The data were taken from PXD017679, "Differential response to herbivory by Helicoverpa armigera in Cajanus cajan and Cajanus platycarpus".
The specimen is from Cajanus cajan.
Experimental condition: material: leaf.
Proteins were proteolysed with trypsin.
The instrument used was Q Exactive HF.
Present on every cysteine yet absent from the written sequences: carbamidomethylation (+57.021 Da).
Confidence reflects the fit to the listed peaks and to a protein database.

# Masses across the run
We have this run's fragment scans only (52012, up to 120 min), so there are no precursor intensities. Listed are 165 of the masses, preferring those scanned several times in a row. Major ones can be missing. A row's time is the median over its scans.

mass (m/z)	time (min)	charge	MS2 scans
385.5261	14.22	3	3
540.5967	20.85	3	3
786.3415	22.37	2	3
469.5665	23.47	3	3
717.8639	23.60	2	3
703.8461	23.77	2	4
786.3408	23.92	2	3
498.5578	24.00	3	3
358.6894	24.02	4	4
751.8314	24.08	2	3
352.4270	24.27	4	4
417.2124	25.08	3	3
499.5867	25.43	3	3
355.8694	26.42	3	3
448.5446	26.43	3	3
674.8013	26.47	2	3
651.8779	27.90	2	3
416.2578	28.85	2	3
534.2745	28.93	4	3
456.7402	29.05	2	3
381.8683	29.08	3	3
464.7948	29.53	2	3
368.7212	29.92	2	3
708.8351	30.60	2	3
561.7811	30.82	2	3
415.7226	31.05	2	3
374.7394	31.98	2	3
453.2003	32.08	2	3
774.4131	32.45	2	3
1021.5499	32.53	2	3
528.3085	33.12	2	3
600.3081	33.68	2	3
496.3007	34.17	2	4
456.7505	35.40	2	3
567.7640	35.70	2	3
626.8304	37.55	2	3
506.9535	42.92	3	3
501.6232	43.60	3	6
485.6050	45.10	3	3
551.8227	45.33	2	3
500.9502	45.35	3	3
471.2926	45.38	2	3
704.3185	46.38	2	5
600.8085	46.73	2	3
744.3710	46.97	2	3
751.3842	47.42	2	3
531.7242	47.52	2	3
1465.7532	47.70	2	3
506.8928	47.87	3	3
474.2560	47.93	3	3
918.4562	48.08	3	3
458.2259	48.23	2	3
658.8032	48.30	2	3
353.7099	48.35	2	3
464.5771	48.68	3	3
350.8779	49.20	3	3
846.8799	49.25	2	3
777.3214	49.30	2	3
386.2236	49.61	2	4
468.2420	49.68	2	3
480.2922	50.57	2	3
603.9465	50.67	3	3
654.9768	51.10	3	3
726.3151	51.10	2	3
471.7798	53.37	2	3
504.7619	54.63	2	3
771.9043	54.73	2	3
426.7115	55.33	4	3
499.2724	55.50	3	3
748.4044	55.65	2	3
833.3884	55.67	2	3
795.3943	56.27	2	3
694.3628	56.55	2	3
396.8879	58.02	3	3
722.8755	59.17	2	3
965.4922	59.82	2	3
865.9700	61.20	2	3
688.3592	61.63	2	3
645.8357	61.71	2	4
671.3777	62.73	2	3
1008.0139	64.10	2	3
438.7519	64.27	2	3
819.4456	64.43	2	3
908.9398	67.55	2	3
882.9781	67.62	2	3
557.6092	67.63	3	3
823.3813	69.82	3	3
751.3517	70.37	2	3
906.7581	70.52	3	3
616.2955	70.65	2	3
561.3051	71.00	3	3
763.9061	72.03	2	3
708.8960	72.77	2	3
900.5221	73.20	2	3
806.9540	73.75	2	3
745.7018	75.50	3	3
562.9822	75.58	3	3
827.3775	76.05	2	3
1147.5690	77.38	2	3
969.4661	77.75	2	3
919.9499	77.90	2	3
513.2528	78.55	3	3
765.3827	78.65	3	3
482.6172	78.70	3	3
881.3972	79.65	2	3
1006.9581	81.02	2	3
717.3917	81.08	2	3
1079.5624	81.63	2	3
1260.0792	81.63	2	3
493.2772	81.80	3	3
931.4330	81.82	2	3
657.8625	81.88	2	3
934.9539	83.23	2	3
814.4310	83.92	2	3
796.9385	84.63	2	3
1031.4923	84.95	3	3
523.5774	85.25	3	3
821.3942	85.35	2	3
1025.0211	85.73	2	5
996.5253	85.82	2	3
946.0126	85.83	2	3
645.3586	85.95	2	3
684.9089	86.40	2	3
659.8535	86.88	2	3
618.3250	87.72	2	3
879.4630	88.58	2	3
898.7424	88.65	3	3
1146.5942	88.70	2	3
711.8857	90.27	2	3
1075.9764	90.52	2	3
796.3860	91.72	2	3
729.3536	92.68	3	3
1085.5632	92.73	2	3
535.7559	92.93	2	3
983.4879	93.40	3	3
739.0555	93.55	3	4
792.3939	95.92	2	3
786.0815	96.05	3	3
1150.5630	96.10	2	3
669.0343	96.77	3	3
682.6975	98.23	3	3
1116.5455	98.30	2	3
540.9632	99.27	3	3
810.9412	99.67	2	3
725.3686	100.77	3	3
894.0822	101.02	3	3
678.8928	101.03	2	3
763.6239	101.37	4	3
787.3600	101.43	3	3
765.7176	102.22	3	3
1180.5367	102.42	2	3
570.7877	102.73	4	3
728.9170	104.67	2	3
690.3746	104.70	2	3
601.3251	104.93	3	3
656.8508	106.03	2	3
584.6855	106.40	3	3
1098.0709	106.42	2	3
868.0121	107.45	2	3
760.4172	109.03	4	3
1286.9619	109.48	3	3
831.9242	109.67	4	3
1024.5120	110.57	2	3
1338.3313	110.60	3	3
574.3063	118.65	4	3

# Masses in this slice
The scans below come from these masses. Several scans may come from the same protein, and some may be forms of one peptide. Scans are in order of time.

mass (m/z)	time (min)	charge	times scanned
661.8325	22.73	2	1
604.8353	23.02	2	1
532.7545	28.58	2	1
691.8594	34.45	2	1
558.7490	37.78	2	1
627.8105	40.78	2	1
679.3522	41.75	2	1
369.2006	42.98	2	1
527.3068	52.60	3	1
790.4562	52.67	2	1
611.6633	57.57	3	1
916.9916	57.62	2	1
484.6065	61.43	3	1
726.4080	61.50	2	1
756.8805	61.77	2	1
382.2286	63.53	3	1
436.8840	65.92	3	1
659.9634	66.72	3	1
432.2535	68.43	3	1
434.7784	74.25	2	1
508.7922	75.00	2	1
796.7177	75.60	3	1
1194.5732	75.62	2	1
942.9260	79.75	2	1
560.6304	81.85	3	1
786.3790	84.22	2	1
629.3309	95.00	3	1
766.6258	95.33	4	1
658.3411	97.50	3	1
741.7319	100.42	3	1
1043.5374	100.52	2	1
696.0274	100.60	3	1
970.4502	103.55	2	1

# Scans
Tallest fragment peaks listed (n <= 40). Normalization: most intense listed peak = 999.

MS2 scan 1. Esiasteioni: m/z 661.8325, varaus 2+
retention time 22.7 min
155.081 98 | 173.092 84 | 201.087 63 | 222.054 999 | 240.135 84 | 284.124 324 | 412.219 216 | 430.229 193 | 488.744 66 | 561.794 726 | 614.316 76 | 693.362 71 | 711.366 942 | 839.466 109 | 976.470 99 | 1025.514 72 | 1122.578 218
Assignments: 430.229 [y4]; 614.316 [y6 +PS]; 711.366 [y7 +P]; 839.466 [y8 +K]; 1122.578 [y11 +PGE]; 561.794 [y11 2+]; 201.087 [b2 +AE]; 412.219 [y4-H2O]; 693.362 [y7-H2O]; 173.092 [a2]; 155.081 [int. PG]; 284.124 [int. EPG]
Suggested sequence: AEPGEKPPSPGEK
Match confidence: confident, 99%
Protein: leucine--tRNA ligase (KK1_013476, A0A151TJE3)

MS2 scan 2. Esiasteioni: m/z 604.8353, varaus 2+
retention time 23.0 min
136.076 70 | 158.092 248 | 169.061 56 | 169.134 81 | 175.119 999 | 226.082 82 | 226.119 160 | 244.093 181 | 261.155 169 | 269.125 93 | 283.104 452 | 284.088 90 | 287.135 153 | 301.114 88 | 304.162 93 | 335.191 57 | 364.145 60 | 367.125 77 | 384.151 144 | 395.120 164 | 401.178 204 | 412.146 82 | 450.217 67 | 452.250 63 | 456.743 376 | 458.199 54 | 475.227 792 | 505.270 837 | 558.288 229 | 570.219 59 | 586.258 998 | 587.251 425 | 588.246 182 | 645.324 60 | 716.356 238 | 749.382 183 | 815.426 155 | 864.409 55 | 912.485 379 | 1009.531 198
Assignments: 261.155 [y2 +NK]; 558.288 [y5 +PAE]; 645.324 [y6 +S]; 716.356 [y7 +A]; 815.426 [y8 +V]; 912.485 [y9 +P]; 456.743 [y9 2+]; 1009.531 [y10 +P]; 505.270 [y10 2+]; 452.250 [int. PPVAS]
Suggested sequence: KAPPVASPAENK
Match confidence: confident, 99%
Protein: leucine--tRNA ligase (KK1_013476, A0A151TJE3)

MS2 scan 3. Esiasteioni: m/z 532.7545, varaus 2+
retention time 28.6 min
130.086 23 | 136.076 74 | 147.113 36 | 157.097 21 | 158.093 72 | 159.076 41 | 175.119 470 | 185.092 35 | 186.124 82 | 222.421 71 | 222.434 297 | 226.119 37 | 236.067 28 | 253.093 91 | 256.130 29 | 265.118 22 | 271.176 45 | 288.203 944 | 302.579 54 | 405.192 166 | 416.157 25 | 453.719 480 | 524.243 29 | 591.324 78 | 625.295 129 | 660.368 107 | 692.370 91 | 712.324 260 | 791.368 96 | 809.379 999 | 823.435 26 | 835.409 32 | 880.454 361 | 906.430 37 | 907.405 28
Assignments: 175.119 [y1 +R]; 524.243 [y4 +YAD]; 625.295 [y5 +T]; 712.324 [y6 +S]; 809.379 [y7 +P]; 405.192 [y7 2+]; 906.430 [y8 +P]; 453.719 [y8 2+]; 159.076 [b2 +TG]; 256.130 [b3 +P]; 158.093 [y1-NH3]; 791.368 [y7-H2O]; 157.097 [int. PS-CO]; 185.092 [int. PS]; 265.118 [int. TY]; 136.076 [Y immonium]
Suggested sequence: TGPPSTYADR
Match confidence: confident, 99%
Protein: leucine--tRNA ligase (KK1_013476, A0A151TJE3)

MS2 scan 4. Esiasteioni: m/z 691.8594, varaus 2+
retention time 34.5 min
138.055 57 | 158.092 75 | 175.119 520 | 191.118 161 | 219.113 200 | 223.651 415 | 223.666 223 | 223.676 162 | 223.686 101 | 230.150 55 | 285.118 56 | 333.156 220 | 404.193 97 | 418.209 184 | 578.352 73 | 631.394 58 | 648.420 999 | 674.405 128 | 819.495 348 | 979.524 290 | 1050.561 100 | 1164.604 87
Assignments: 578.352 [y5]; 819.495 [y8 +GAI]; 979.524 [y9 +C]; 1050.561 [y10 +A]; 1164.604 [y11 +N]; 219.113 [b2 +FA]; 333.156 [b3 +N]; 404.193 [b4 +A]; 674.405 [y6-NH3]; 191.118 [a2]
Suggested sequence: FANACGAITTTKK
Match confidence: fairly confident, 90%
Protein: fructokinase (KK1_013845, A0A151SUH9)

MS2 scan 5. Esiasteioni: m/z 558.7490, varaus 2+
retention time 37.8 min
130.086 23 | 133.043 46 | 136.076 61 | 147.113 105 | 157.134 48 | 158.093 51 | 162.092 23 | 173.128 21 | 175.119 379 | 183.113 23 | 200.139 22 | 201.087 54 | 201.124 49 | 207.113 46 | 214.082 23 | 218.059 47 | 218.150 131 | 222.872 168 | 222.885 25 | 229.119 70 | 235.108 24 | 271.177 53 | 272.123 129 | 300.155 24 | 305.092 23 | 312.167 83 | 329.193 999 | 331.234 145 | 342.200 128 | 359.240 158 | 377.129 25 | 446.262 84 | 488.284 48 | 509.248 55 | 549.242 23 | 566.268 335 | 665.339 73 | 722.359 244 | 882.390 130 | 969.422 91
Assignments: 175.119 [y1 +R]; 509.248 [y4 +GYN]; 566.268 [y5 +G]; 665.339 [y6 +V]; 722.359 [y7 +G]; 882.390 [y8 +C]; 969.422 [y9 +S]; 235.108 [b2 +FS]; 158.093 [y1-NH3]; 549.242 [y5-NH3]; 377.129 [b3-H2O]; 207.113 [a2]; 305.092 [int. SCG]; 133.043 [C(cam) immonium]; 136.076 [Y immonium]
Suggested sequence: FSCGVGGYNR
Match confidence: confident, 99%
Protein: leucine--tRNA ligase (KK1_013476, A0A151TJE3)

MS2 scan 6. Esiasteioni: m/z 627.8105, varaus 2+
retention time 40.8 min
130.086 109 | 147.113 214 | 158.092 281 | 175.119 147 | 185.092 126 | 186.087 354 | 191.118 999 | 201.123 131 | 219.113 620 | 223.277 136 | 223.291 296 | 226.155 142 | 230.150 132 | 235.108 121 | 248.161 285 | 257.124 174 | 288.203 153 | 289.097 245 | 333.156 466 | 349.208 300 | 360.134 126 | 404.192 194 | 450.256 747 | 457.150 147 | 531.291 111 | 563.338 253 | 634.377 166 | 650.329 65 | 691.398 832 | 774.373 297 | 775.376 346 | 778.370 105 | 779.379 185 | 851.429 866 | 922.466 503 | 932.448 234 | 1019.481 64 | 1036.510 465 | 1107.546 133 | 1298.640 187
Relative to scan 4, the neutral mass is about 128.10 Da lighter. Recurring here: that scan's b2, b3 and b4. Shifted by that mass: that scan's y5 to 450.256 (y4 here), y8 to 691.398 (y7 here), y9 to 851.429 (y8 here), y10 to 922.466 (y9 here), y11 to 1036.510 (y10 here).
Assignments: 147.113 [y1 +K]; 248.161 [y2 +T]; 349.208 [y3 +T]; 450.256 [y4 +T]; 563.338 [y5 +I]; 634.377 [y6 +A]; 691.398 [y7 +G]; 851.429 [y8 +C]; 922.466 [y9 +A]; 1036.510 [y10 +N]; 1107.546 [y11 +A]; 219.113 [b2 +FA]; 333.156 [b3 +N]; 404.192 [b4 +A]; 130.086 [y1-NH3]; 230.150 [y2-H2O]; 1019.481 [y10-NH3]; 191.118 [a2]; 158.092 [int. AN-CO]; 186.087 [int. AN]; 257.124 [int. ANA]; 289.097 [int. ACG]; 360.134 [int. ACGA]
Suggested sequence: FANACGAITTTK
Match confidence: confident, 99%
Protein: fructokinase (KK1_013845, A0A151SUH9)

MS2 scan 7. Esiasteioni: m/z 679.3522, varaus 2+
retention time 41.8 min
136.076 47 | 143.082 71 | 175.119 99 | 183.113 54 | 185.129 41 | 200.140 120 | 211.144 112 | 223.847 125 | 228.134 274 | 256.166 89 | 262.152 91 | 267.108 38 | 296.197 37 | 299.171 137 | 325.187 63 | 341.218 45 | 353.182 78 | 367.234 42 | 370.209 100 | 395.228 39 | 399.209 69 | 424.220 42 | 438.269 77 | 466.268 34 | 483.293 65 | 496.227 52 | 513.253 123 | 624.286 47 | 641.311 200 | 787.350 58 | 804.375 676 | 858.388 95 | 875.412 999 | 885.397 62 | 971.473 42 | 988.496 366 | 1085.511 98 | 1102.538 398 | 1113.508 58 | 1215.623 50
Assignments: 175.119 [y1 +R]; 262.152 [y2 +S]; 399.209 [y3 +H]; 513.253 [y4 +N]; 641.311 [y5 +Q]; 804.375 [y6 +Y]; 875.412 [y7 +A]; 988.496 [y8 +L]; 1102.538 [y9 +N]; 1215.623 [y10 +L]; 143.082 [b2 +AA]; 256.166 [b3 +L]; 370.209 [b4 +N]; 483.293 [b5 +L]; 496.227 [y4-NH3]; 624.286 [y5-NH3]; 787.350 [y6-NH3]; 858.388 [y7-NH3]; 971.473 [y8-NH3]; 1085.511 [y9-NH3]; 353.182 [b4-NH3]; 466.268 [b5-NH3]; 185.129 [int. AL]; 200.140 [int. LN-CO]; 228.134 [int. LN]; 299.171 [int. ALN]; 341.218 [int. LNL]; 136.076 [Y immonium]
Suggested sequence: AALNLAYQNHSR
Match confidence: confident, 99%
Protein: leucine--tRNA ligase (KK1_013476, A0A151TJE3)

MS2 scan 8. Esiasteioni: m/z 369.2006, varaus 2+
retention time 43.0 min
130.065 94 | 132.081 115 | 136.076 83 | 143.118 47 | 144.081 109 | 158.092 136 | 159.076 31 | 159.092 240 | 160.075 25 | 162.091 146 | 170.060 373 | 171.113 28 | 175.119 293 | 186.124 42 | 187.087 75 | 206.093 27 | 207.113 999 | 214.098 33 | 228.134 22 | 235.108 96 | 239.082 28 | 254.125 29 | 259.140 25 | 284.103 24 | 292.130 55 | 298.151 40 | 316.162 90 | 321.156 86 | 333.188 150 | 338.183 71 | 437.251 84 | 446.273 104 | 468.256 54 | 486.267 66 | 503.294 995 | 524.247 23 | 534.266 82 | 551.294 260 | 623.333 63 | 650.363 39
Assignments: 175.119 [y1 +R]; 333.188 [y3 +GT]; 446.273 [y4 +L]; 503.294 [y5 +G]; 650.363 [y6 +F]; 235.108 [b2 +SF]; 292.130 [b3 +G]; 158.092 [y1-NH3]; 259.140 [y2-NH3]; 316.162 [y3-NH3]; 486.267 [y5-NH3]; 207.113 [a2]; 143.118 [int. GL-CO]; 159.076 [int. GT]; 171.113 [int. GL]; 228.134 [int. GLG]
Suggested sequence: SFGLGTR
Match confidence: confident, 99%
Protein: leucine--tRNA ligase (KK1_013476, A0A151TJE3)

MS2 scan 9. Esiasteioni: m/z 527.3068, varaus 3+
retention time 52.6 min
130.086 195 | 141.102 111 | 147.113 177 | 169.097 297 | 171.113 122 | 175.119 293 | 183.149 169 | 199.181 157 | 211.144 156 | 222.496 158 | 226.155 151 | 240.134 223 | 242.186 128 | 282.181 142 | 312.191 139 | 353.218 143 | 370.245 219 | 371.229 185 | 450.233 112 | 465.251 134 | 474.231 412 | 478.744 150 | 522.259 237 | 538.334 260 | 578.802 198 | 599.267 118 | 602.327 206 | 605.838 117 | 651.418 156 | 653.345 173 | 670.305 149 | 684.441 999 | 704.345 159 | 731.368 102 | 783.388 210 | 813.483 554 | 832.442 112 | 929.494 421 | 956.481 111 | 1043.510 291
Assignments: 147.113 [y1 +K]; 704.345 [y6]; 832.442 [y7 +K]; 929.494 [y8 +P]; 465.251 [y8 2+]; 605.838 [y11 2+ +PAL]; 370.245 [b4]; 538.334 [b6 +PA]; 651.418 [b7 +L]; 130.086 [y1-NH3]; 242.186 [y2-H2O]; 169.097 [b2-NH3]; 240.134 [b3-NH3]; 353.218 [b4-NH3]; 282.181 [int. AIP]; 599.267 [int. PKEED]; 670.305 [int. PKEEDA]
Suggested sequence: KGAIPALPKEEDALK
Match confidence: fairly confident, 90%
Protein: fructokinase (KK1_013845, A0A151SUH9)

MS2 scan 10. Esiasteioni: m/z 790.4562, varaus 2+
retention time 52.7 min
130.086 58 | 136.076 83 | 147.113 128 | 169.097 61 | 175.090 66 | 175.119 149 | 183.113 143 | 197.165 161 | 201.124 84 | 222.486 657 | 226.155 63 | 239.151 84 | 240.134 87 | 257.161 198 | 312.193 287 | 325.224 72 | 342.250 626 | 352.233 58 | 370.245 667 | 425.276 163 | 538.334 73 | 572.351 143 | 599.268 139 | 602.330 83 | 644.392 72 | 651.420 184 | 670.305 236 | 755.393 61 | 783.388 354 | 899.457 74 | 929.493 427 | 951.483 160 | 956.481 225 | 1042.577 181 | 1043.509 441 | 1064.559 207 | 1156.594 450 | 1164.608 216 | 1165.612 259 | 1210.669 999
Same neutral mass as scan 9, at another charge and at about the same time. The peaks in common include that scan's b4, b6, b7, y1 and y8.
Assignments: 147.113 [y1 +K]; 929.493 [y8]; 1042.577 [y9 +L]; 1210.669 [y11 +PA]; 257.161 [b3 +KGA]; 370.245 [b4 +I]; 538.334 [b6 +PA]; 651.420 [b7 +L]; 130.086 [y1-NH3]; 169.097 [b2-NH3]; 239.151 [b3-H2O]; 240.134 [b3-NH3]; 352.233 [b4-H2O]; 342.250 [a4]; 599.268 [int. PKEED]; 670.305 [int. PKEEDA]
Suggested sequence: KGAIPALPKEEDALK
Match confidence: fairly confident, 90%
Protein: fructokinase (KK1_013845, A0A151SUH9)

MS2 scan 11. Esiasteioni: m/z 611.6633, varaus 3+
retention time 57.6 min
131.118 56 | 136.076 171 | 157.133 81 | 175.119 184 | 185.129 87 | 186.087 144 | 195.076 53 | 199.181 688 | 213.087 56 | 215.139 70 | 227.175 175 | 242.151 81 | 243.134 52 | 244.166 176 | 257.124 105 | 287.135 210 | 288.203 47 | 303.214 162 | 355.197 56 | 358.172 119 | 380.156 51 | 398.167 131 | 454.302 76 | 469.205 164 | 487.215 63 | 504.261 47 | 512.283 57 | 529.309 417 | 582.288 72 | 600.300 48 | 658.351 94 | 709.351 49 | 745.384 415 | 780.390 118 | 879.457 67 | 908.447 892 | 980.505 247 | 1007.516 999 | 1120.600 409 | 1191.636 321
Assignments: 175.119 [y1 +R]; 303.214 [y2 +K]; 529.309 [y4 +PE]; 658.351 [y5 +E]; 745.384 [y6 +S]; 908.447 [y7 +Y]; 1007.516 [y8 +V]; 504.261 [y8 2+]; 1120.600 [y9 +I]; 1191.636 [y10 +A]; 227.175 [b2 +LL]; 512.283 [y4-NH3]; 199.181 [a2]; 157.133 [int. AI-CO]; 185.129 [int. AI]; 186.087 [int. GQ]; 215.139 [int. LE-CO]; 243.134 [int. LE]; 257.124 [int. GQA]; 287.135 [int. TGQ]; 355.197 [int. PEK]; 358.172 [int. TGQA]; 136.076 [Y immonium]
Suggested sequence: LLETGQAIVYSEPEKR
Match confidence: confident, 99%
Protein: leucine--tRNA ligase (KK1_013476, A0A151TJE3)

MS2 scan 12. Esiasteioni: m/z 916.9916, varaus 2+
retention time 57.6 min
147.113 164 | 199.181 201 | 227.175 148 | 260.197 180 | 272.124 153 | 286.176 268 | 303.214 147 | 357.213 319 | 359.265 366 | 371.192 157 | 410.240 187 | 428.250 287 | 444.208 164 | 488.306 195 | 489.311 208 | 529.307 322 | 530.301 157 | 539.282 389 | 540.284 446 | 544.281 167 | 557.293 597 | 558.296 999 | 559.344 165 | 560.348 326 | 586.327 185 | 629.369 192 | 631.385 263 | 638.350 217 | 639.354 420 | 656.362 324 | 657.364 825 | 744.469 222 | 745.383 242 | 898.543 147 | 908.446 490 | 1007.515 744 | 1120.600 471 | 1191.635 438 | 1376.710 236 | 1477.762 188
The same neutral mass as scan 11, at another charge and at about the same time. The peaks in common include scan 11's b2, y2, y4, y6, y7, y8, y9 and y10.
Assignments: 303.214 [y2 +KR]; 529.307 [y4 +PE]; 745.383 [y6 +SE]; 908.446 [y7 +Y]; 1007.515 [y8 +V]; 1120.600 [y9 +I]; 1191.635 [y10 +A]; 1376.710 [y12 +GQ]; 1477.762 [y13 +T]; 227.175 [b2 +LL]; 199.181 [a2]
Suggested sequence: LLETGQAIVYSEPEKR
Match confidence: confident, 99%
Protein: leucine--tRNA ligase (KK1_013476, A0A151TJE3)

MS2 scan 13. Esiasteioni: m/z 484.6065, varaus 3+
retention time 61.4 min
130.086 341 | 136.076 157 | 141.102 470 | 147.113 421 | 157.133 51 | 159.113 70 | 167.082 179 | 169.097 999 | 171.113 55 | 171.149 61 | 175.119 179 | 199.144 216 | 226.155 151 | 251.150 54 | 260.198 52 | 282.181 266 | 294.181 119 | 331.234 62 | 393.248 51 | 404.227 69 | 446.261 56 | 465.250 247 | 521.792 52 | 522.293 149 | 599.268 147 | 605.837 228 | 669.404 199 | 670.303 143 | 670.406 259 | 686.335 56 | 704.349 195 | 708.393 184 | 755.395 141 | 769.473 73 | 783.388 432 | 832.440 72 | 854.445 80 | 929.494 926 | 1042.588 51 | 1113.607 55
Against scan 9, this peptide measures about 128.10 Da lighter. Shared peaks include scan 9's y1, y6, y7, y8, y8 2+ and y11 2+.
Assignments: 147.113 [y1 +K]; 260.198 [y2 +L]; 331.234 [y3 +A]; 446.261 [y4 +D]; 704.349 [y6 +EE]; 832.440 [y7 +K]; 929.494 [y8 +P]; 465.250 [y8 2+]; 521.792 [y9 2+ +L]; 1113.607 [y10 +A]; 605.837 [y11 2+ +P]; 404.227 [y11 3+]; 130.086 [y1-NH3]; 686.335 [y6-H2O]; 282.181 [int. AIP]; 599.268 [int. PKEED]; 670.303 [int. PKEEDA]
Suggested sequence: GAIPALPKEEDALK
Match confidence: confident, 99%
Protein: fructokinase (KK1_013845, A0A151SUH9)

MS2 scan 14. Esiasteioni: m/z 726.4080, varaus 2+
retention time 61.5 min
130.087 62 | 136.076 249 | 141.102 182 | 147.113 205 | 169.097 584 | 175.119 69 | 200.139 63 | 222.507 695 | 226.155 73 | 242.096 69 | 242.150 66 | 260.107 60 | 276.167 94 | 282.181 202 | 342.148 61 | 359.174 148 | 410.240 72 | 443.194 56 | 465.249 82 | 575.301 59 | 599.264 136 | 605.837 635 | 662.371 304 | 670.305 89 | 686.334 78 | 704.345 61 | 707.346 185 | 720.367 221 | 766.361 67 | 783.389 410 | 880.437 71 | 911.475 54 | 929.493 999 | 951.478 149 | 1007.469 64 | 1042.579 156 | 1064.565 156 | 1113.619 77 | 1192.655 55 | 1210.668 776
Same neutral mass as scan 13, at another charge and at about the same time. The peaks in common include scan 13's y1, y6, y8, y8 2+, y10 and y11 2+.
Assignments: 147.113 [y1 +K]; 575.301 [y5]; 704.345 [y6 +E]; 929.493 [y8 +PK]; 465.249 [y8 2+]; 1042.579 [y9 +L]; 1113.619 [y10 +A]; 1210.668 [y11 +P]; 605.837 [y11 2+]; 242.150 [b3 +GAI]; 410.240 [b5 +PA]; 130.087 [y1-NH3]; 686.334 [y6-H2O]; 911.475 [y8-H2O]; 1192.655 [y11-H2O]; 141.102 [int. PA-CO]; 169.097 [int. PA]; 226.155 [int. PK]; 282.181 [int. AIP]; 599.264 [int. PKEED]; 670.305 [int. PKEEDA]
Suggested sequence: GAIPALPKEEDALK
Match confidence: confident, 99%
Protein: fructokinase (KK1_013845, A0A151SUH9)

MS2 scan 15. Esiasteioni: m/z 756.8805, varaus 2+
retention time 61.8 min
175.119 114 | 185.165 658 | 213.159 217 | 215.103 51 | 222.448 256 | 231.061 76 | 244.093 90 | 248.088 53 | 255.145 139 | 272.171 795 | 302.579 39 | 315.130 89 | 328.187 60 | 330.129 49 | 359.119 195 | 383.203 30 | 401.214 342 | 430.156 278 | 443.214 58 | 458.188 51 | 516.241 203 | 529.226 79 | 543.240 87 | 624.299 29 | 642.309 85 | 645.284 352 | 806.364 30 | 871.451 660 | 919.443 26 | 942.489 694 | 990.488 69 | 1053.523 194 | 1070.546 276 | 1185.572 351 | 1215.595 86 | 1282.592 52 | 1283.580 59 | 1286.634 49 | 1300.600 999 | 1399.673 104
Assignments: 175.119 [y1 +R]; 272.171 [y2 +P]; 401.214 [y3 +E]; 516.241 [y4 +D]; 645.284 [y5 +E]; 871.451 [y7 +IL]; 942.489 [y8 +A]; 1070.546 [y9 +Q]; 1185.572 [y10 +D]; 1300.600 [y11 +D]; 1399.673 [y12 +V]; 213.159 [b2 +IV]; 328.187 [b3 +D]; 443.214 [b4 +D]; 642.309 [b6 +QA]; 255.145 [y2-NH3]; 383.203 [y3-H2O]; 1053.523 [y9-NH3]; 1282.592 [y11-H2O]; 1283.580 [y11-NH3]; 624.299 [b6-H2O]; 185.165 [a2]; 215.103 [int. VD]; 231.061 [int. DD]; 244.093 [int. DQ]; 315.130 [int. DQA]; 330.129 [int. VDD]; 359.119 [int. DDQ]; 430.156 [int. DDQA]; 458.188 [int. VDDQ]
Suggested sequence: IVDDQAILEDEPR
Match confidence: confident, 99%
Protein: fructokinase (KK1_013845, A0A151SUH9)

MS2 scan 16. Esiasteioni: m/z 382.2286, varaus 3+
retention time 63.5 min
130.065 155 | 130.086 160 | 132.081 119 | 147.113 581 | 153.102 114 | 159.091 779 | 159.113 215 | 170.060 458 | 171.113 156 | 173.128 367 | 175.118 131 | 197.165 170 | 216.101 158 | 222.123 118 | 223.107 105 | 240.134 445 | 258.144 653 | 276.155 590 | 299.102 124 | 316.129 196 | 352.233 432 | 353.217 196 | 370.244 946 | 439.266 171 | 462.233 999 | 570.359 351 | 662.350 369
Assignments: 147.113 [y1 +K]; 276.155 [y2 +E]; 462.233 [y3 +W]; 662.350 [y5 +SI]; 370.244 [b3 +KQI]; 570.359 [b5 +LS]; 130.086 [y1-NH3]; 258.144 [y2-H2O]; 223.107 [y3-NH3 2+]; 240.134 [b2-NH3]; 352.233 [b3-H2O]; 353.217 [b3-NH3]; 316.129 [int. WE]; 159.091 [W immonium]
Suggested sequence: KQILSIWEK
Match confidence: confident, 99%
Protein: fructokinase (KK1_013845, A0A151SUH9)

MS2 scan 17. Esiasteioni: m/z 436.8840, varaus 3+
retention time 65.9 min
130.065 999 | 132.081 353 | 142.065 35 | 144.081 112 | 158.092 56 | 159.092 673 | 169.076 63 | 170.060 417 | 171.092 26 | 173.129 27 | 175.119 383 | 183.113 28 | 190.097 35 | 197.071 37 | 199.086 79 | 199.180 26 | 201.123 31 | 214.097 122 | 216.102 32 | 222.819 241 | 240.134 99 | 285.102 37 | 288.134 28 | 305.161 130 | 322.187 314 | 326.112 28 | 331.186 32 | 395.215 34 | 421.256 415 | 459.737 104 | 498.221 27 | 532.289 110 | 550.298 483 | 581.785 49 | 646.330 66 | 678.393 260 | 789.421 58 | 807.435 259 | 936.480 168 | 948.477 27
Assignments: 175.119 [y1 +R]; 322.187 [y2 +F]; 421.256 [y3 +V]; 550.298 [y4 +E]; 678.393 [y5 +K]; 807.435 [y6 +E]; 936.480 [y7 +E]; 158.092 [y1-NH3]; 305.161 [y2-NH3]; 532.289 [y4-H2O]; 331.186 [y5-NH3 2+]; 789.421 [y6-H2O]; 395.215 [y6-H2O 2+]; 459.737 [y7-H2O 2+]; 159.092 [W immonium]
Suggested sequence: WWEEKEVFR
Match confidence: confident, 99%
Protein: leucine--tRNA ligase (KK1_013476, A0A151TJE3)

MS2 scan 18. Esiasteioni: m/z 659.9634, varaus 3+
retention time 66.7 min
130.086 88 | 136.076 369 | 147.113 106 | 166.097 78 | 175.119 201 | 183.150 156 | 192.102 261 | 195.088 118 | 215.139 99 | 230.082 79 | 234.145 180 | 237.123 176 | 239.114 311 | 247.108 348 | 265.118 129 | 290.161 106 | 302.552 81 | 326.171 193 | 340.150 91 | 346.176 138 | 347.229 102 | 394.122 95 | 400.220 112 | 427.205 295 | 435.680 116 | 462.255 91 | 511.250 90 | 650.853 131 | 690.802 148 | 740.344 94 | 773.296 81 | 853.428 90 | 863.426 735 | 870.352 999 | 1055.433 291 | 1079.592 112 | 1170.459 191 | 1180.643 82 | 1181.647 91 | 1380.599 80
Assignments: 175.119 [y1 +R]; 427.205 [y3 +HD]; 773.296 [y6 +CAD]; 870.352 [y7 +P]; 435.680 [y7 2+]; 1055.433 [y9 +GQ]; 1170.459 [y10 +D]; 1380.599 [y12 +PL]; 690.802 [y12 2+]; 265.118 [b2 +YT]; 511.250 [b4 +VF]; 247.108 [b2-H2O]; 346.176 [b3-H2O]; 237.123 [a2]; 326.171 [int. PLD]; 136.076 [Y immonium]
Suggested sequence: YTVFSPLDGQPCADHDR
Match confidence: confident, 99%
Protein: leucine--tRNA ligase (KK1_013476, A0A151TJE3)

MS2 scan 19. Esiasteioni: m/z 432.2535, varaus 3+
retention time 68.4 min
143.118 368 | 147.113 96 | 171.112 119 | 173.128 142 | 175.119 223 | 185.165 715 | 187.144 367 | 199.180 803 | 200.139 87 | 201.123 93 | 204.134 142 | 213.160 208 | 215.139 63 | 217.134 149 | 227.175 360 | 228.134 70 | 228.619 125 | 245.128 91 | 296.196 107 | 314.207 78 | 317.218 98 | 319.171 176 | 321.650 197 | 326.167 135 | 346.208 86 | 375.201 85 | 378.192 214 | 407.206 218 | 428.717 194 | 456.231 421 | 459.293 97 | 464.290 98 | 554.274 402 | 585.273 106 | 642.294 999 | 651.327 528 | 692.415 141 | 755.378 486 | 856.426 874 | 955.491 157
Assignments: 175.119 [y1 +R]; 319.171 [y3 +GS]; 456.231 [y4 +H]; 228.619 [y4 2+]; 585.273 [y5 +E]; 642.294 [y6 +G]; 321.650 [y6 2+]; 755.378 [y7 +L]; 378.192 [y7 2+]; 856.426 [y8 +T]; 428.717 [y8 2+]; 955.491 [y9 +V]; 227.175 [b2 +LL]; 199.180 [a2]; 143.118 [int. LG-CO]; 171.112 [int. LG]; 173.128 [int. VT-CO]; 185.165 [int. LV-CO]; 187.144 [int. TL-CO]; 201.123 [int. VT]; 213.160 [int. LV]; 215.139 [int. TL]; 296.196 [int. LVT-H2O]; 314.207 [int. LVT]
Suggested sequence: LLLVTLGEHGSR
Match confidence: confident, 99%
Protein: fructokinase (KK1_013845, A0A151SUH9)

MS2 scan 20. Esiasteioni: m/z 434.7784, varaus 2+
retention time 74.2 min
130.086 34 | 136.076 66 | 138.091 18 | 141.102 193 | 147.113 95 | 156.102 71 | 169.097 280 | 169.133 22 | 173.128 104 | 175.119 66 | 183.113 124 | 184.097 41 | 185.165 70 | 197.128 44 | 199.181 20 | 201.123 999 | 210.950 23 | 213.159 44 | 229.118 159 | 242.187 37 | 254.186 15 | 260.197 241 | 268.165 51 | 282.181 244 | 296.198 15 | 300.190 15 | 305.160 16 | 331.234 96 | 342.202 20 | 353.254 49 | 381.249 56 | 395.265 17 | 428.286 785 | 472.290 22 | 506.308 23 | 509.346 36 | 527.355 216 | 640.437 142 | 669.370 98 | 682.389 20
Assignments: 147.113 [y1 +K]; 260.197 [y2 +L]; 527.355 [y5 +GLP]; 640.437 [y6 +I]; 229.118 [b2 +DL]; 342.202 [b3 +I]; 130.086 [y1-NH3]; 242.187 [y2-H2O]; 201.123 [a2]; 268.165 [int. GLP]; 381.249 [int. IGLP]
Suggested sequence: DLIGLPLK
Match confidence: fairly confident, 90%
Protein: leucine--tRNA ligase (KK1_013476, A0A151TJE3)

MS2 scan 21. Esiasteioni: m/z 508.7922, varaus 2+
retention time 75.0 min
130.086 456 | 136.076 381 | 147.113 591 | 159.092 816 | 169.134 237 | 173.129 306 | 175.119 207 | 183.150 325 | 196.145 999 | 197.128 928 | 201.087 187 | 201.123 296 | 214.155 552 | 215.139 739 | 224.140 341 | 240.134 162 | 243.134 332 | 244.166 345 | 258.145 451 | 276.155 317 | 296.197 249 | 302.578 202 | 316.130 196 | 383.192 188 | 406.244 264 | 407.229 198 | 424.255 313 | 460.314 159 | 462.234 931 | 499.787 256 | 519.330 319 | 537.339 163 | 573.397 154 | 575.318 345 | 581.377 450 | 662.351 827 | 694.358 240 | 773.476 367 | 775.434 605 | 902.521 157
Compared with scan 16, this peptide measures about 128.09 Da lighter. Shared peaks include scan 16's y1, y2, y3 and y5.
Assignments: 147.113 [y1 +K]; 276.155 [y2 +E]; 462.234 [y3 +W]; 575.318 [y4 +I]; 662.351 [y5 +S]; 775.434 [y6 +L]; 130.086 [y1-NH3]; 258.145 [y2-H2O]; 224.140 [b2-H2O]; 424.255 [b4-H2O]; 537.339 [b5-H2O]; 214.155 [a2]; 499.787 [p-H2O 2+]; 173.129 [int. LS-CO]; 201.123 [int. LS]; 316.130 [int. WE]; 159.092 [W immonium]
Suggested sequence: QILSIWEK
Match confidence: confident, 99%
Protein: fructokinase (KK1_013845, A0A151SUH9)

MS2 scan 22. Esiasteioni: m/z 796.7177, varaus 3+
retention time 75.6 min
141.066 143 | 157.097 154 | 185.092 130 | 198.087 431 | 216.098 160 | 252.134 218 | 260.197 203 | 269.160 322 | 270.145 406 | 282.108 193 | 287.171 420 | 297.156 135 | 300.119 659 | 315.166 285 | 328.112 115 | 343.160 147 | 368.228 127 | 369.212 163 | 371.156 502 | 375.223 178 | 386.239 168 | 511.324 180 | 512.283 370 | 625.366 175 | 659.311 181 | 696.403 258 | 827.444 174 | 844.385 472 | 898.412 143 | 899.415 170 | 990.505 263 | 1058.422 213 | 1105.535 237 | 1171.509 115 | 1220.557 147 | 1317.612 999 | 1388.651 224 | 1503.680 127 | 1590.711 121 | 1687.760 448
Assignments: 260.197 [y2 +LK]; 375.223 [y3 +D]; 512.283 [y4 +H]; 625.366 [y5 +L]; 696.403 [y6 +A]; 827.444 [y7 +M]; 990.505 [y8 +Y]; 1105.535 [y9 +D]; 1220.557 [y10 +D]; 1317.612 [y11 +P]; 659.311 [y11 2+]; 1388.651 [y12 +A]; 1503.680 [y13 +D]; 1590.711 [y14 +S]; 1687.760 [y15 +P]; 844.385 [y15 2+]; 216.098 [b3 +GTG]; 315.166 [b4 +V]; 141.066 [b2-H2O]; 198.087 [b3-H2O]; 297.156 [b4-H2O]; 287.171 [a4]; 157.097 [int. GV]; 185.092 [int. PS]; 282.108 [int. PSD-H2O]; 300.119 [int. PSD]; 328.112 [int. PDD]; 371.156 [int. PSDA]
Suggested sequence: GTGVVTSVPSDAPDDYMALHDLK
Match confidence: confident, 99%
Protein: leucine--tRNA ligase (KK1_013476, A0A151TJE3)

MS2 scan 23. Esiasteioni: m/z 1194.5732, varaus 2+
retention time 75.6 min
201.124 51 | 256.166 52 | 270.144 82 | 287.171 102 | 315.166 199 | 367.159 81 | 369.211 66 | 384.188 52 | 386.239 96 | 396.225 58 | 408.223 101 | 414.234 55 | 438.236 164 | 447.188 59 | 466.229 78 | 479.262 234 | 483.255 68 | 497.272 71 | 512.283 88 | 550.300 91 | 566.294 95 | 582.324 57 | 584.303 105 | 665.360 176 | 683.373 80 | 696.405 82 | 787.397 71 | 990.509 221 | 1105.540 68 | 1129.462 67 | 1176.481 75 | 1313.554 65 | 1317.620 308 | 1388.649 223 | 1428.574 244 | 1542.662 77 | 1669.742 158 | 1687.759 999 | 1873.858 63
Same neutral mass as scan 22, at another charge and at about the same time. Shared peaks include scan 22's b4, y4, y6, y8, y9, y11, y12 and y15.
Assignments: 512.283 [y4]; 696.405 [y6 +AL]; 990.509 [y8 +YM]; 1105.540 [y9 +D]; 1317.620 [y11 +PD]; 1388.649 [y12 +A]; 1687.759 [y15 +PSD]; 1873.858 [y17 +SV]; 315.166 [b4]; 414.234 [b5 +V]; 1669.742 [y15-H2O]; 396.225 [b5-H2O]; 497.272 [b6-H2O]; 584.303 [b7-H2O]; 683.373 [b8-H2O]; 287.171 [a4]; 386.239 [a5]; 201.124 [int. VT]; 256.166 [int. GVV]; 479.262 [int. LHDL]
Suggested sequence: GTGVVTSVPSDAPDDYMALHDLK
Match confidence: fairly confident, 90%
Protein: leucine--tRNA ligase (KK1_013476, A0A151TJE3)

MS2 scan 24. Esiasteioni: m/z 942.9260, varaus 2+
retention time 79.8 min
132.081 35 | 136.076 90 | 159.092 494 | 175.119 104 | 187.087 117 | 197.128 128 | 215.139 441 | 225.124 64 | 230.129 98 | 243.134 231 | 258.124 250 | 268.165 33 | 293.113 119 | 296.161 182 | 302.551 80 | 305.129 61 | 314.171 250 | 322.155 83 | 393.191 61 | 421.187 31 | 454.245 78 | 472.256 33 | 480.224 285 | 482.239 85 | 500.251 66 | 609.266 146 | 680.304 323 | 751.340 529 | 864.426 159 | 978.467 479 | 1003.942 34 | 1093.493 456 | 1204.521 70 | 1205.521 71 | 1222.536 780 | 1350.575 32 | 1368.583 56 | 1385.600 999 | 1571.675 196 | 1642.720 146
Assignments: 175.119 [y1 +R]; 393.191 [y3 +SM]; 480.224 [y4 +S]; 609.266 [y5 +E]; 680.304 [y6 +A]; 751.340 [y7 +A]; 864.426 [y8 +L]; 978.467 [y9 +N]; 1093.493 [y10 +D]; 1222.536 [y11 +E]; 1385.600 [y12 +Y]; 1571.675 [y13 +W]; 1642.720 [y14 +A]; 243.134 [b2 +EI]; 314.171 [b3 +A]; 500.251 [b4 +W]; 1204.521 [y11-H2O]; 1205.521 [y11-NH3]; 1368.583 [y12-NH3]; 225.124 [b2-H2O]; 296.161 [b3-H2O]; 482.239 [b4-H2O]; 215.139 [a2]; 472.256 [a4]; 230.129 [int. AW-CO]; 258.124 [int. AW]; 293.113 [int. YE]; 421.187 [int. AWY]; 136.076 [Y immonium]; 159.092 [W immonium]
Suggested sequence: EIAWYEDNLAAESSMR
Match confidence: confident, 99%
Protein: leucine--tRNA ligase (KK1_013476, A0A151TJE3)

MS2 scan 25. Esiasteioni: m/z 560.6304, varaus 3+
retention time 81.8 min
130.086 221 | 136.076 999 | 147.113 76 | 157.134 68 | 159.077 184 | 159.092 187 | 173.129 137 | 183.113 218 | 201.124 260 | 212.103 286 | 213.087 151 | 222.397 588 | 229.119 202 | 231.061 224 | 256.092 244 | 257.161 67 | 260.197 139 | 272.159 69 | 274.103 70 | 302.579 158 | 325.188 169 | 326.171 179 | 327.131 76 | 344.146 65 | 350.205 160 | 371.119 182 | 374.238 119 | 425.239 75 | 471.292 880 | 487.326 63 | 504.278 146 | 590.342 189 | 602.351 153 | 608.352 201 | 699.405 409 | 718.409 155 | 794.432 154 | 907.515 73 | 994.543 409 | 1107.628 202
Assignments: 147.113 [y1 +K]; 260.197 [y2 +L]; 374.238 [y3 +N]; 471.292 [y4 +P]; 608.352 [y5 +H]; 794.432 [y6 +W]; 907.515 [y7 +L]; 994.543 [y8 +S]; 1107.628 [y9 +L]; 229.119 [b2 +ID]; 344.146 [b3 +D]; 130.086 [y1-NH3]; 201.124 [a2]; 256.092 [int. DAS-H2O]; 272.159 [int. SAL]; 274.103 [int. DAS]; 325.188 [int. PNL]; 159.092 [W immonium]
Suggested sequence: IDDASALSLWHPNLK
Match confidence: confident, 99%
Protein: a variant or close relative of fructokinase (KK1_013845, A0A151SUH9)

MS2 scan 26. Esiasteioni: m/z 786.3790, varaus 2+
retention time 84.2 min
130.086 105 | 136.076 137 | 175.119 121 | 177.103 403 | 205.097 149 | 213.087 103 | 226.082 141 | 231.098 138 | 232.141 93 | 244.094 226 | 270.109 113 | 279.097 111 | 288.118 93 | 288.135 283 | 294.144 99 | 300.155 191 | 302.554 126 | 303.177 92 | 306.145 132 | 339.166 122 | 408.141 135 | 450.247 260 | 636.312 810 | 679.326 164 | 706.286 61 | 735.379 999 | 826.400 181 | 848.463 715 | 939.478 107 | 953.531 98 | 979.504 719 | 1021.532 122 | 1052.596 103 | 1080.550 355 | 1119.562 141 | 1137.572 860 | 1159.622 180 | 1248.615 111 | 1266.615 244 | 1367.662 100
Assignments: 175.119 [y1 +R]; 232.141 [y2 +G]; 303.177 [y3 +A]; 450.247 [y4 +F]; 636.312 [y6 +GE]; 735.379 [y7 +V]; 848.463 [y8 +I]; 979.504 [y9 +M]; 1080.550 [y10 +T]; 1137.572 [y11 +G]; 1266.615 [y12 +E]; 1367.662 [y13 +T]; 205.097 [b2 +GF]; 306.145 [b3 +T]; 1119.562 [y11-H2O]; 1248.615 [y12-H2O]; 288.135 [b3-H2O]; 706.286 [b7-H2O]; 177.103 [a2]; 213.087 [int. TE-H2O]; 231.098 [int. TE]; 270.109 [int. TEG-H2O]; 288.118 [int. TEG]
Suggested sequence: GFTEGTMIVGEFAGR
Match confidence: confident, 99%
Protein: leucine--tRNA ligase (KK1_013476, A0A151TJE3)

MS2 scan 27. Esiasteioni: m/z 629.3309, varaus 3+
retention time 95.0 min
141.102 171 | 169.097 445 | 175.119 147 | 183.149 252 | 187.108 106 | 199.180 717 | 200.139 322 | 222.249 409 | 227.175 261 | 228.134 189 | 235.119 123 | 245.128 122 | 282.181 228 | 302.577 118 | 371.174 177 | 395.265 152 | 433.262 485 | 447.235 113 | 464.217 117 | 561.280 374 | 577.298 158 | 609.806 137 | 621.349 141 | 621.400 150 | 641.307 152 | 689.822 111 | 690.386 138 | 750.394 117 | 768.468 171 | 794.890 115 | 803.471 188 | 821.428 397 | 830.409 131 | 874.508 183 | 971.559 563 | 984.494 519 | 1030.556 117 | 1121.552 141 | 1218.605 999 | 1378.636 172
Assignments: 175.119 [y1 +R]; 621.349 [y4 +FIW]; 750.394 [y5 +E]; 821.428 [y6 +A]; 984.494 [y7 +Y]; 1121.552 [y8 +H]; 561.280 [y8 2+]; 1218.605 [y9 +P]; 609.806 [y9 2+]; 1378.636 [y10 +C]; 689.822 [y10 2+]; 794.890 [y12 2+ +PI]; 830.409 [y13 2+ +A]; 227.175 [b2 +LI]; 395.265 [b4 +AP]; 199.180 [a2]; 141.102 [int. AP-CO]; 169.097 [int. AP]; 235.119 [int. PH]; 282.181 [int. IAP]; 371.174 [int. PIC]
Suggested sequence: LIAPICPHYAEFIWR
Match confidence: confident, 99%
Protein: leucine--tRNA ligase (KK1_013476, A0A151TJE3)

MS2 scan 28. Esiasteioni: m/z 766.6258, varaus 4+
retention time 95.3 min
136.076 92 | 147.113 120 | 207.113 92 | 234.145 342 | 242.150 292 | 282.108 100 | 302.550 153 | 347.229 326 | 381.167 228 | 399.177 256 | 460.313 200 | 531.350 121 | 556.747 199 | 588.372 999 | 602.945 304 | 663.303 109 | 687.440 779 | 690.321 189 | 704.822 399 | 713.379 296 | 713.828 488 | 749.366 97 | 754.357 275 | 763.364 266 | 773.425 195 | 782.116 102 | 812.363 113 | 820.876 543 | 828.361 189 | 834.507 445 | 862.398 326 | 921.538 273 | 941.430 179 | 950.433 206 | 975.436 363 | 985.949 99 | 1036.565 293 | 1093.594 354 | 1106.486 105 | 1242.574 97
Assignments: 147.113 [y1 +K]; 234.145 [y2 +S]; 347.229 [y3 +L]; 460.313 [y4 +L]; 531.350 [y5 +A]; 588.372 [y6 +G]; 687.440 [y7 +V]; 834.507 [y8 +F]; 921.538 [y9 +S]; 1036.565 [y10 +D]; 1093.594 [y11 +G]; 399.177 [b3 +NFH]; 828.361 [b8]; 975.436 [b9 +F]; 556.747 [b10 2+ +H]; 663.303 [b12 2+ +VN]; 713.828 [b13 2+ +T]; 763.364 [b14 2+ +V]; 820.876 [b15 2+ +D]; 950.433 [b18 2+ +TTG]; 985.949 [b19 2+ +A]; 381.167 [b3-H2O]; 704.822 [b13-H2O 2+]; 754.357 [b14-H2O 2+]; 812.363 [b15-NH3 2+]; 862.398 [b16-H2O 2+]; 941.430 [b18-H2O 2+]; 1106.486 [b22-H2O 2+]; 242.150 [int. GAL]
Suggested sequence: NFHGSVDAFHVNTVDTTGAGDSFVGALLSK
Match confidence: confident, 99%
Protein: fructokinase (KK1_013845, A0A151SUH9)

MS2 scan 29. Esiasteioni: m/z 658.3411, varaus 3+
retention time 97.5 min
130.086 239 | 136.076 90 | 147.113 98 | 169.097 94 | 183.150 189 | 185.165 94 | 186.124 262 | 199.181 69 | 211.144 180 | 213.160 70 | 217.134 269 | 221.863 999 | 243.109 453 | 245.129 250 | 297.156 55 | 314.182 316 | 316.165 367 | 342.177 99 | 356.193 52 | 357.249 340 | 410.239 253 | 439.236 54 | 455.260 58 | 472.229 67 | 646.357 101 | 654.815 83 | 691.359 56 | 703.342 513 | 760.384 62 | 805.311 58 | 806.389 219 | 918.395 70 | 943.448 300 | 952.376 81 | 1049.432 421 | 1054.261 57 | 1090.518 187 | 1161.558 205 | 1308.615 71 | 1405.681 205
Assignments: 147.113 [y1 +K]; 357.249 [y3 +PI]; 646.357 [y6 +TGM]; 806.389 [y7 +C]; 943.448 [y8 +H]; 472.229 [y8 2+]; 1090.518 [y9 +F]; 1161.558 [y10 +A]; 1308.615 [y11 +F]; 654.815 [y11 2+]; 1405.681 [y12 +P]; 703.342 [y12 2+]; 243.109 [b3 +GAN]; 342.177 [b4 +V]; 455.260 [b5 +L]; 130.086 [y1-NH3]; 314.182 [a4]; 183.150 [int. LP-CO]; 185.165 [int. VL-CO]; 211.144 [int. LP]; 213.160 [int. VL]; 217.134 [int. PF-CO]; 245.129 [int. PF]; 316.165 [int. PFA]
Suggested sequence: GANVLLPFAFHCTGMPIK
Match confidence: confident, 99%
Protein: leucine--tRNA ligase (KK1_013476, A0A151TJE3)

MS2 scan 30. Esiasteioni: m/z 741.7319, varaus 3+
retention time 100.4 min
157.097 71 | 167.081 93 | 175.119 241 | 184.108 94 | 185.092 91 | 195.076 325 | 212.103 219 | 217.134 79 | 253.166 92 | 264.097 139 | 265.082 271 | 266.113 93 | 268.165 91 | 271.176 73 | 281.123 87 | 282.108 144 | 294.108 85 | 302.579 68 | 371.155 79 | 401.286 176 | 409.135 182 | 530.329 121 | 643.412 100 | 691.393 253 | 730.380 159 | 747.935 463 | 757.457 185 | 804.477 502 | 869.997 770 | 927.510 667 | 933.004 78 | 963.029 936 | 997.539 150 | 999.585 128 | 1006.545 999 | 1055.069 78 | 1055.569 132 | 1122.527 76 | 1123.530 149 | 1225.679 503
Assignments: 175.119 [y1 +R]; 401.286 [y3 +LI]; 530.329 [y4 +E]; 643.412 [y5 +L]; 757.457 [y6 +N]; 999.585 [y8 +EL]; 1225.679 [y10 +PE]; 691.393 [y11 2+ +R]; 747.935 [y12 2+ +L]; 804.477 [y13 2+ +L]; 869.997 [y14 2+ +M]; 927.510 [y15 2+ +D]; 963.029 [y16 2+ +A]; 1006.545 [y17 2+ +S]; 1055.069 [y18 2+ +P]; 212.103 [b2 +NP]; 271.176 [y2-NH3]; 997.539 [y17-H2O 2+]; 195.076 [b2-NH3]; 281.123 [b3-H2O]; 282.108 [b3-NH3]; 184.108 [a2]; 157.097 [int. PS-CO]; 167.081 [int. PS-H2O]; 185.092 [int. PS]; 371.155 [int. PSAD]; 1055.569 [y18 2+ isotope]
Suggested sequence: NPSADMLLRPEELNLELIR
Match confidence: confident, 99%
Protein: fructokinase (KK1_013845, A0A151SUH9)

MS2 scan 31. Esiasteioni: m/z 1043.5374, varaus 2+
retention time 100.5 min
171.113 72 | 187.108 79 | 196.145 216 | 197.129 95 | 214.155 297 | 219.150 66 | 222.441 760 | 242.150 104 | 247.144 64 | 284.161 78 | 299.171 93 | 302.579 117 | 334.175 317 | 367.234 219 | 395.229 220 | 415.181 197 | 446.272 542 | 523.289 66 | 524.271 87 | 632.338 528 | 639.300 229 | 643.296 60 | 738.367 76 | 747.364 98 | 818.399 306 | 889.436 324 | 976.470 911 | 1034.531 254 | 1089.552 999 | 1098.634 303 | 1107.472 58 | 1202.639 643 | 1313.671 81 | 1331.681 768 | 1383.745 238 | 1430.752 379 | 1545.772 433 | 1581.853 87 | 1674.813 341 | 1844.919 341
Assignments: 446.272 [y4]; 632.338 [y6 +AD]; 747.364 [y7 +D]; 818.399 [y8 +A]; 889.436 [y9 +A]; 976.470 [y10 +S]; 1089.552 [y11 +L]; 1202.639 [y12 +I]; 1331.681 [y13 +E]; 1430.752 [y14 +V]; 1545.772 [y15 +D]; 1674.813 [y16 +E]; 1844.919 [y18 +GL]; 242.150 [b2 +QI]; 299.171 [b3 +G]; 1313.671 [y13-H2O]; 395.229 [b4-NH3]; 523.289 [b5-H2O]; 524.271 [b5-NH3]; 639.300 [b6-NH3]; 738.367 [b7-NH3]; 214.155 [a2]; 1034.531 [p-H2O 2+]; 171.113 [int. IG]; 415.181 [int. GLED]
Suggested sequence: QIGLEDVEILSAADADSLAR
Match confidence: confident, 99%
Protein: leucine--tRNA ligase (KK1_013476, A0A151TJE3)

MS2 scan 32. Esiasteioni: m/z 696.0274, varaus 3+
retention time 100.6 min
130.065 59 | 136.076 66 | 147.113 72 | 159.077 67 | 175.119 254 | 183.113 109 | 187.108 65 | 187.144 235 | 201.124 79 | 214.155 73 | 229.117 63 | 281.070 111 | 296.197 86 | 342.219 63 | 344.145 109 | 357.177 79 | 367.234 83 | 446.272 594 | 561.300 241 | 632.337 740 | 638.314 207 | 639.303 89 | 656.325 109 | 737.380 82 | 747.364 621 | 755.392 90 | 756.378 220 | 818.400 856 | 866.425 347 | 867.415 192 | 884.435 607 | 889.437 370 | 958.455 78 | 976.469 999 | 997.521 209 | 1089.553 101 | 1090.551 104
The same neutral mass as scan 31, at another charge and at about the same time. The peaks in common include that scan's y4, y6, y7, y8, y9, y10 and y11.
Assignments: 175.119 [y1 +R]; 446.272 [y4 +SLA]; 561.300 [y5 +D]; 632.337 [y6 +A]; 747.364 [y7 +D]; 818.400 [y8 +A]; 889.437 [y9 +A]; 976.469 [y10 +S]; 1089.553 [y11 +L]; 656.325 [b6]; 755.392 [b7 +V]; 884.435 [b8 +E]; 997.521 [b9 +I]; 958.455 [y10-H2O]; 638.314 [b6-H2O]; 639.303 [b6-NH3]; 737.380 [b7-H2O]; 866.425 [b8-H2O]; 867.415 [b8-NH3]; 214.155 [a2]; 159.077 [int. SA]; 183.113 [int. LS-H2O]; 201.124 [int. LS]; 229.117 [int. VE]; 344.145 [int. EDV]; 1090.551 [y11 isotope]
Suggested sequence: QIGLEDVEILSAADADSLAR
Match confidence: confident, 99%
Protein: leucine--tRNA ligase (KK1_013476, A0A151TJE3)

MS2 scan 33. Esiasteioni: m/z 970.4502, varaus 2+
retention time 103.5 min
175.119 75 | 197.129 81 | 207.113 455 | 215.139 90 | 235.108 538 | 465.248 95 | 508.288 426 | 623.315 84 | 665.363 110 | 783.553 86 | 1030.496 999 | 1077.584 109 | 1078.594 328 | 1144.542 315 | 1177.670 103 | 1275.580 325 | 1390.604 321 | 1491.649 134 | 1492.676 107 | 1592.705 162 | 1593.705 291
Assignments: 175.119 [y1 +R]; 508.288 [y4 +SFV]; 623.315 [y5 +D]; 1030.496 [y8 +PYF]; 1144.542 [y9 +N]; 1275.580 [y10 +M]; 1390.604 [y11 +D]; 1491.649 [y12 +T]; 1592.705 [y13 +T]; 235.108 [b2 +SF]; 207.113 [a2]; 197.129 [int. IT-H2O]; 215.139 [int. IT]; 1593.705 [y13 isotope]
Suggested sequence: SFITTDMNPYFDSFVR
Match confidence: confident, 99%
Protein: leucine--tRNA ligase (KK1_013476, A0A151TJE3)

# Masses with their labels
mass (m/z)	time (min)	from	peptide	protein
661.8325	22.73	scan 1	AEPGEKPPSPGEK	leucine--tRNA ligase (A0A151TJE3)
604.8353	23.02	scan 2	KAPPVASPAENK	leucine--tRNA ligase (A0A151TJE3)
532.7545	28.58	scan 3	TGPPSTYADR	leucine--tRNA ligase (A0A151TJE3)
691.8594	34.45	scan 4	FANACGAITTTKK	fructokinase (A0A151SUH9)
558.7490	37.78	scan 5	FSCGVGGYNR	leucine--tRNA ligase (A0A151TJE3)
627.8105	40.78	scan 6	FANACGAITTTK	fructokinase (A0A151SUH9)
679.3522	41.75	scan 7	AALNLAYQNHSR	leucine--tRNA ligase (A0A151TJE3)
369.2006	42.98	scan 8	SFGLGTR	leucine--tRNA ligase (A0A151TJE3)
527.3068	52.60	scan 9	KGAIPALPKEEDALK	fructokinase (A0A151SUH9)
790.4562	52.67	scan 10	KGAIPALPKEEDALK	fructokinase (A0A151SUH9)
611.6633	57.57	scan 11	LLETGQAIVYSEPEKR	leucine--tRNA ligase (A0A151TJE3)
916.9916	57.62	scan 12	LLETGQAIVYSEPEKR	leucine--tRNA ligase (A0A151TJE3)
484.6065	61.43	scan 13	GAIPALPKEEDALK	fructokinase (A0A151SUH9)
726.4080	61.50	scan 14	GAIPALPKEEDALK	fructokinase (A0A151SUH9)
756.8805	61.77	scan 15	IVDDQAILEDEPR	fructokinase (A0A151SUH9)
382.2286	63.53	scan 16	KQILSIWEK	fructokinase (A0A151SUH9)
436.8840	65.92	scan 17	WWEEKEVFR	leucine--tRNA ligase (A0A151TJE3)
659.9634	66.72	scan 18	YTVFSPLDGQPCADHDR	leucine--tRNA ligase (A0A151TJE3)
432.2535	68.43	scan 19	LLLVTLGEHGSR	fructokinase (A0A151SUH9)
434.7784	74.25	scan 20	DLIGLPLK	leucine--tRNA ligase (A0A151TJE3)
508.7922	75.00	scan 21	QILSIWEK	fructokinase (A0A151SUH9)
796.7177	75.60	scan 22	GTGVVTSVPSDAPDDYMALHDLK	leucine--tRNA ligase (A0A151TJE3)
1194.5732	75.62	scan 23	GTGVVTSVPSDAPDDYMALHDLK	leucine--tRNA ligase (A0A151TJE3)
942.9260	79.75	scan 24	EIAWYEDNLAAESSMR	leucine--tRNA ligase (A0A151TJE3)
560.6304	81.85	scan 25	IDDASALSLWHPNLK	a variant or close relative of fructokinase (A0A151SUH9)
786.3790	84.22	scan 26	GFTEGTMIVGEFAGR	leucine--tRNA ligase (A0A151TJE3)
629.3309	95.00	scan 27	LIAPICPHYAEFIWR	leucine--tRNA ligase (A0A151TJE3)
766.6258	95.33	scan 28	NFHGSVDAFHVNTVDTTGAGDSFVGALLSK	fructokinase (A0A151SUH9)
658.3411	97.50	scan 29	GANVLLPFAFHCTGMPIK	leucine--tRNA ligase (A0A151TJE3)
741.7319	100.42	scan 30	NPSADMLLRPEELNLELIR	fructokinase (A0A151SUH9)
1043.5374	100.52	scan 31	QIGLEDVEILSAADADSLAR	leucine--tRNA ligase (A0A151TJE3)
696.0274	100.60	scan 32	QIGLEDVEILSAADADSLAR	leucine--tRNA ligase (A0A151TJE3)
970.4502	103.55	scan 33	SFITTDMNPYFDSFVR	leucine--tRNA ligase (A0A151TJE3)

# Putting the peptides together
- Scans 1, 2, 3, 5, 7, 8, 11, 12, 17, 18, 20, 22, 23, 24, 26, 27, 29, 31, 32 and 33: 17 peptides of leucine--tRNA ligase (KK1_013476, A0A151TJE3). These scans cover residues 25-46, 82-99, 166-181, 199-215, 241-252, 267-274, 296-318, 345-359, 372-387, 450-456, 535-560, 602-611, 624-638, 693-704 and 806-825 of its 850 residues.
- Scans 4, 6, 9, 10, 13, 14, 15, 16, 19, 21, 25, 28 and 30: 11 peptides of fructokinase (KK1_013845, A0A151SUH9) or of its close relatives.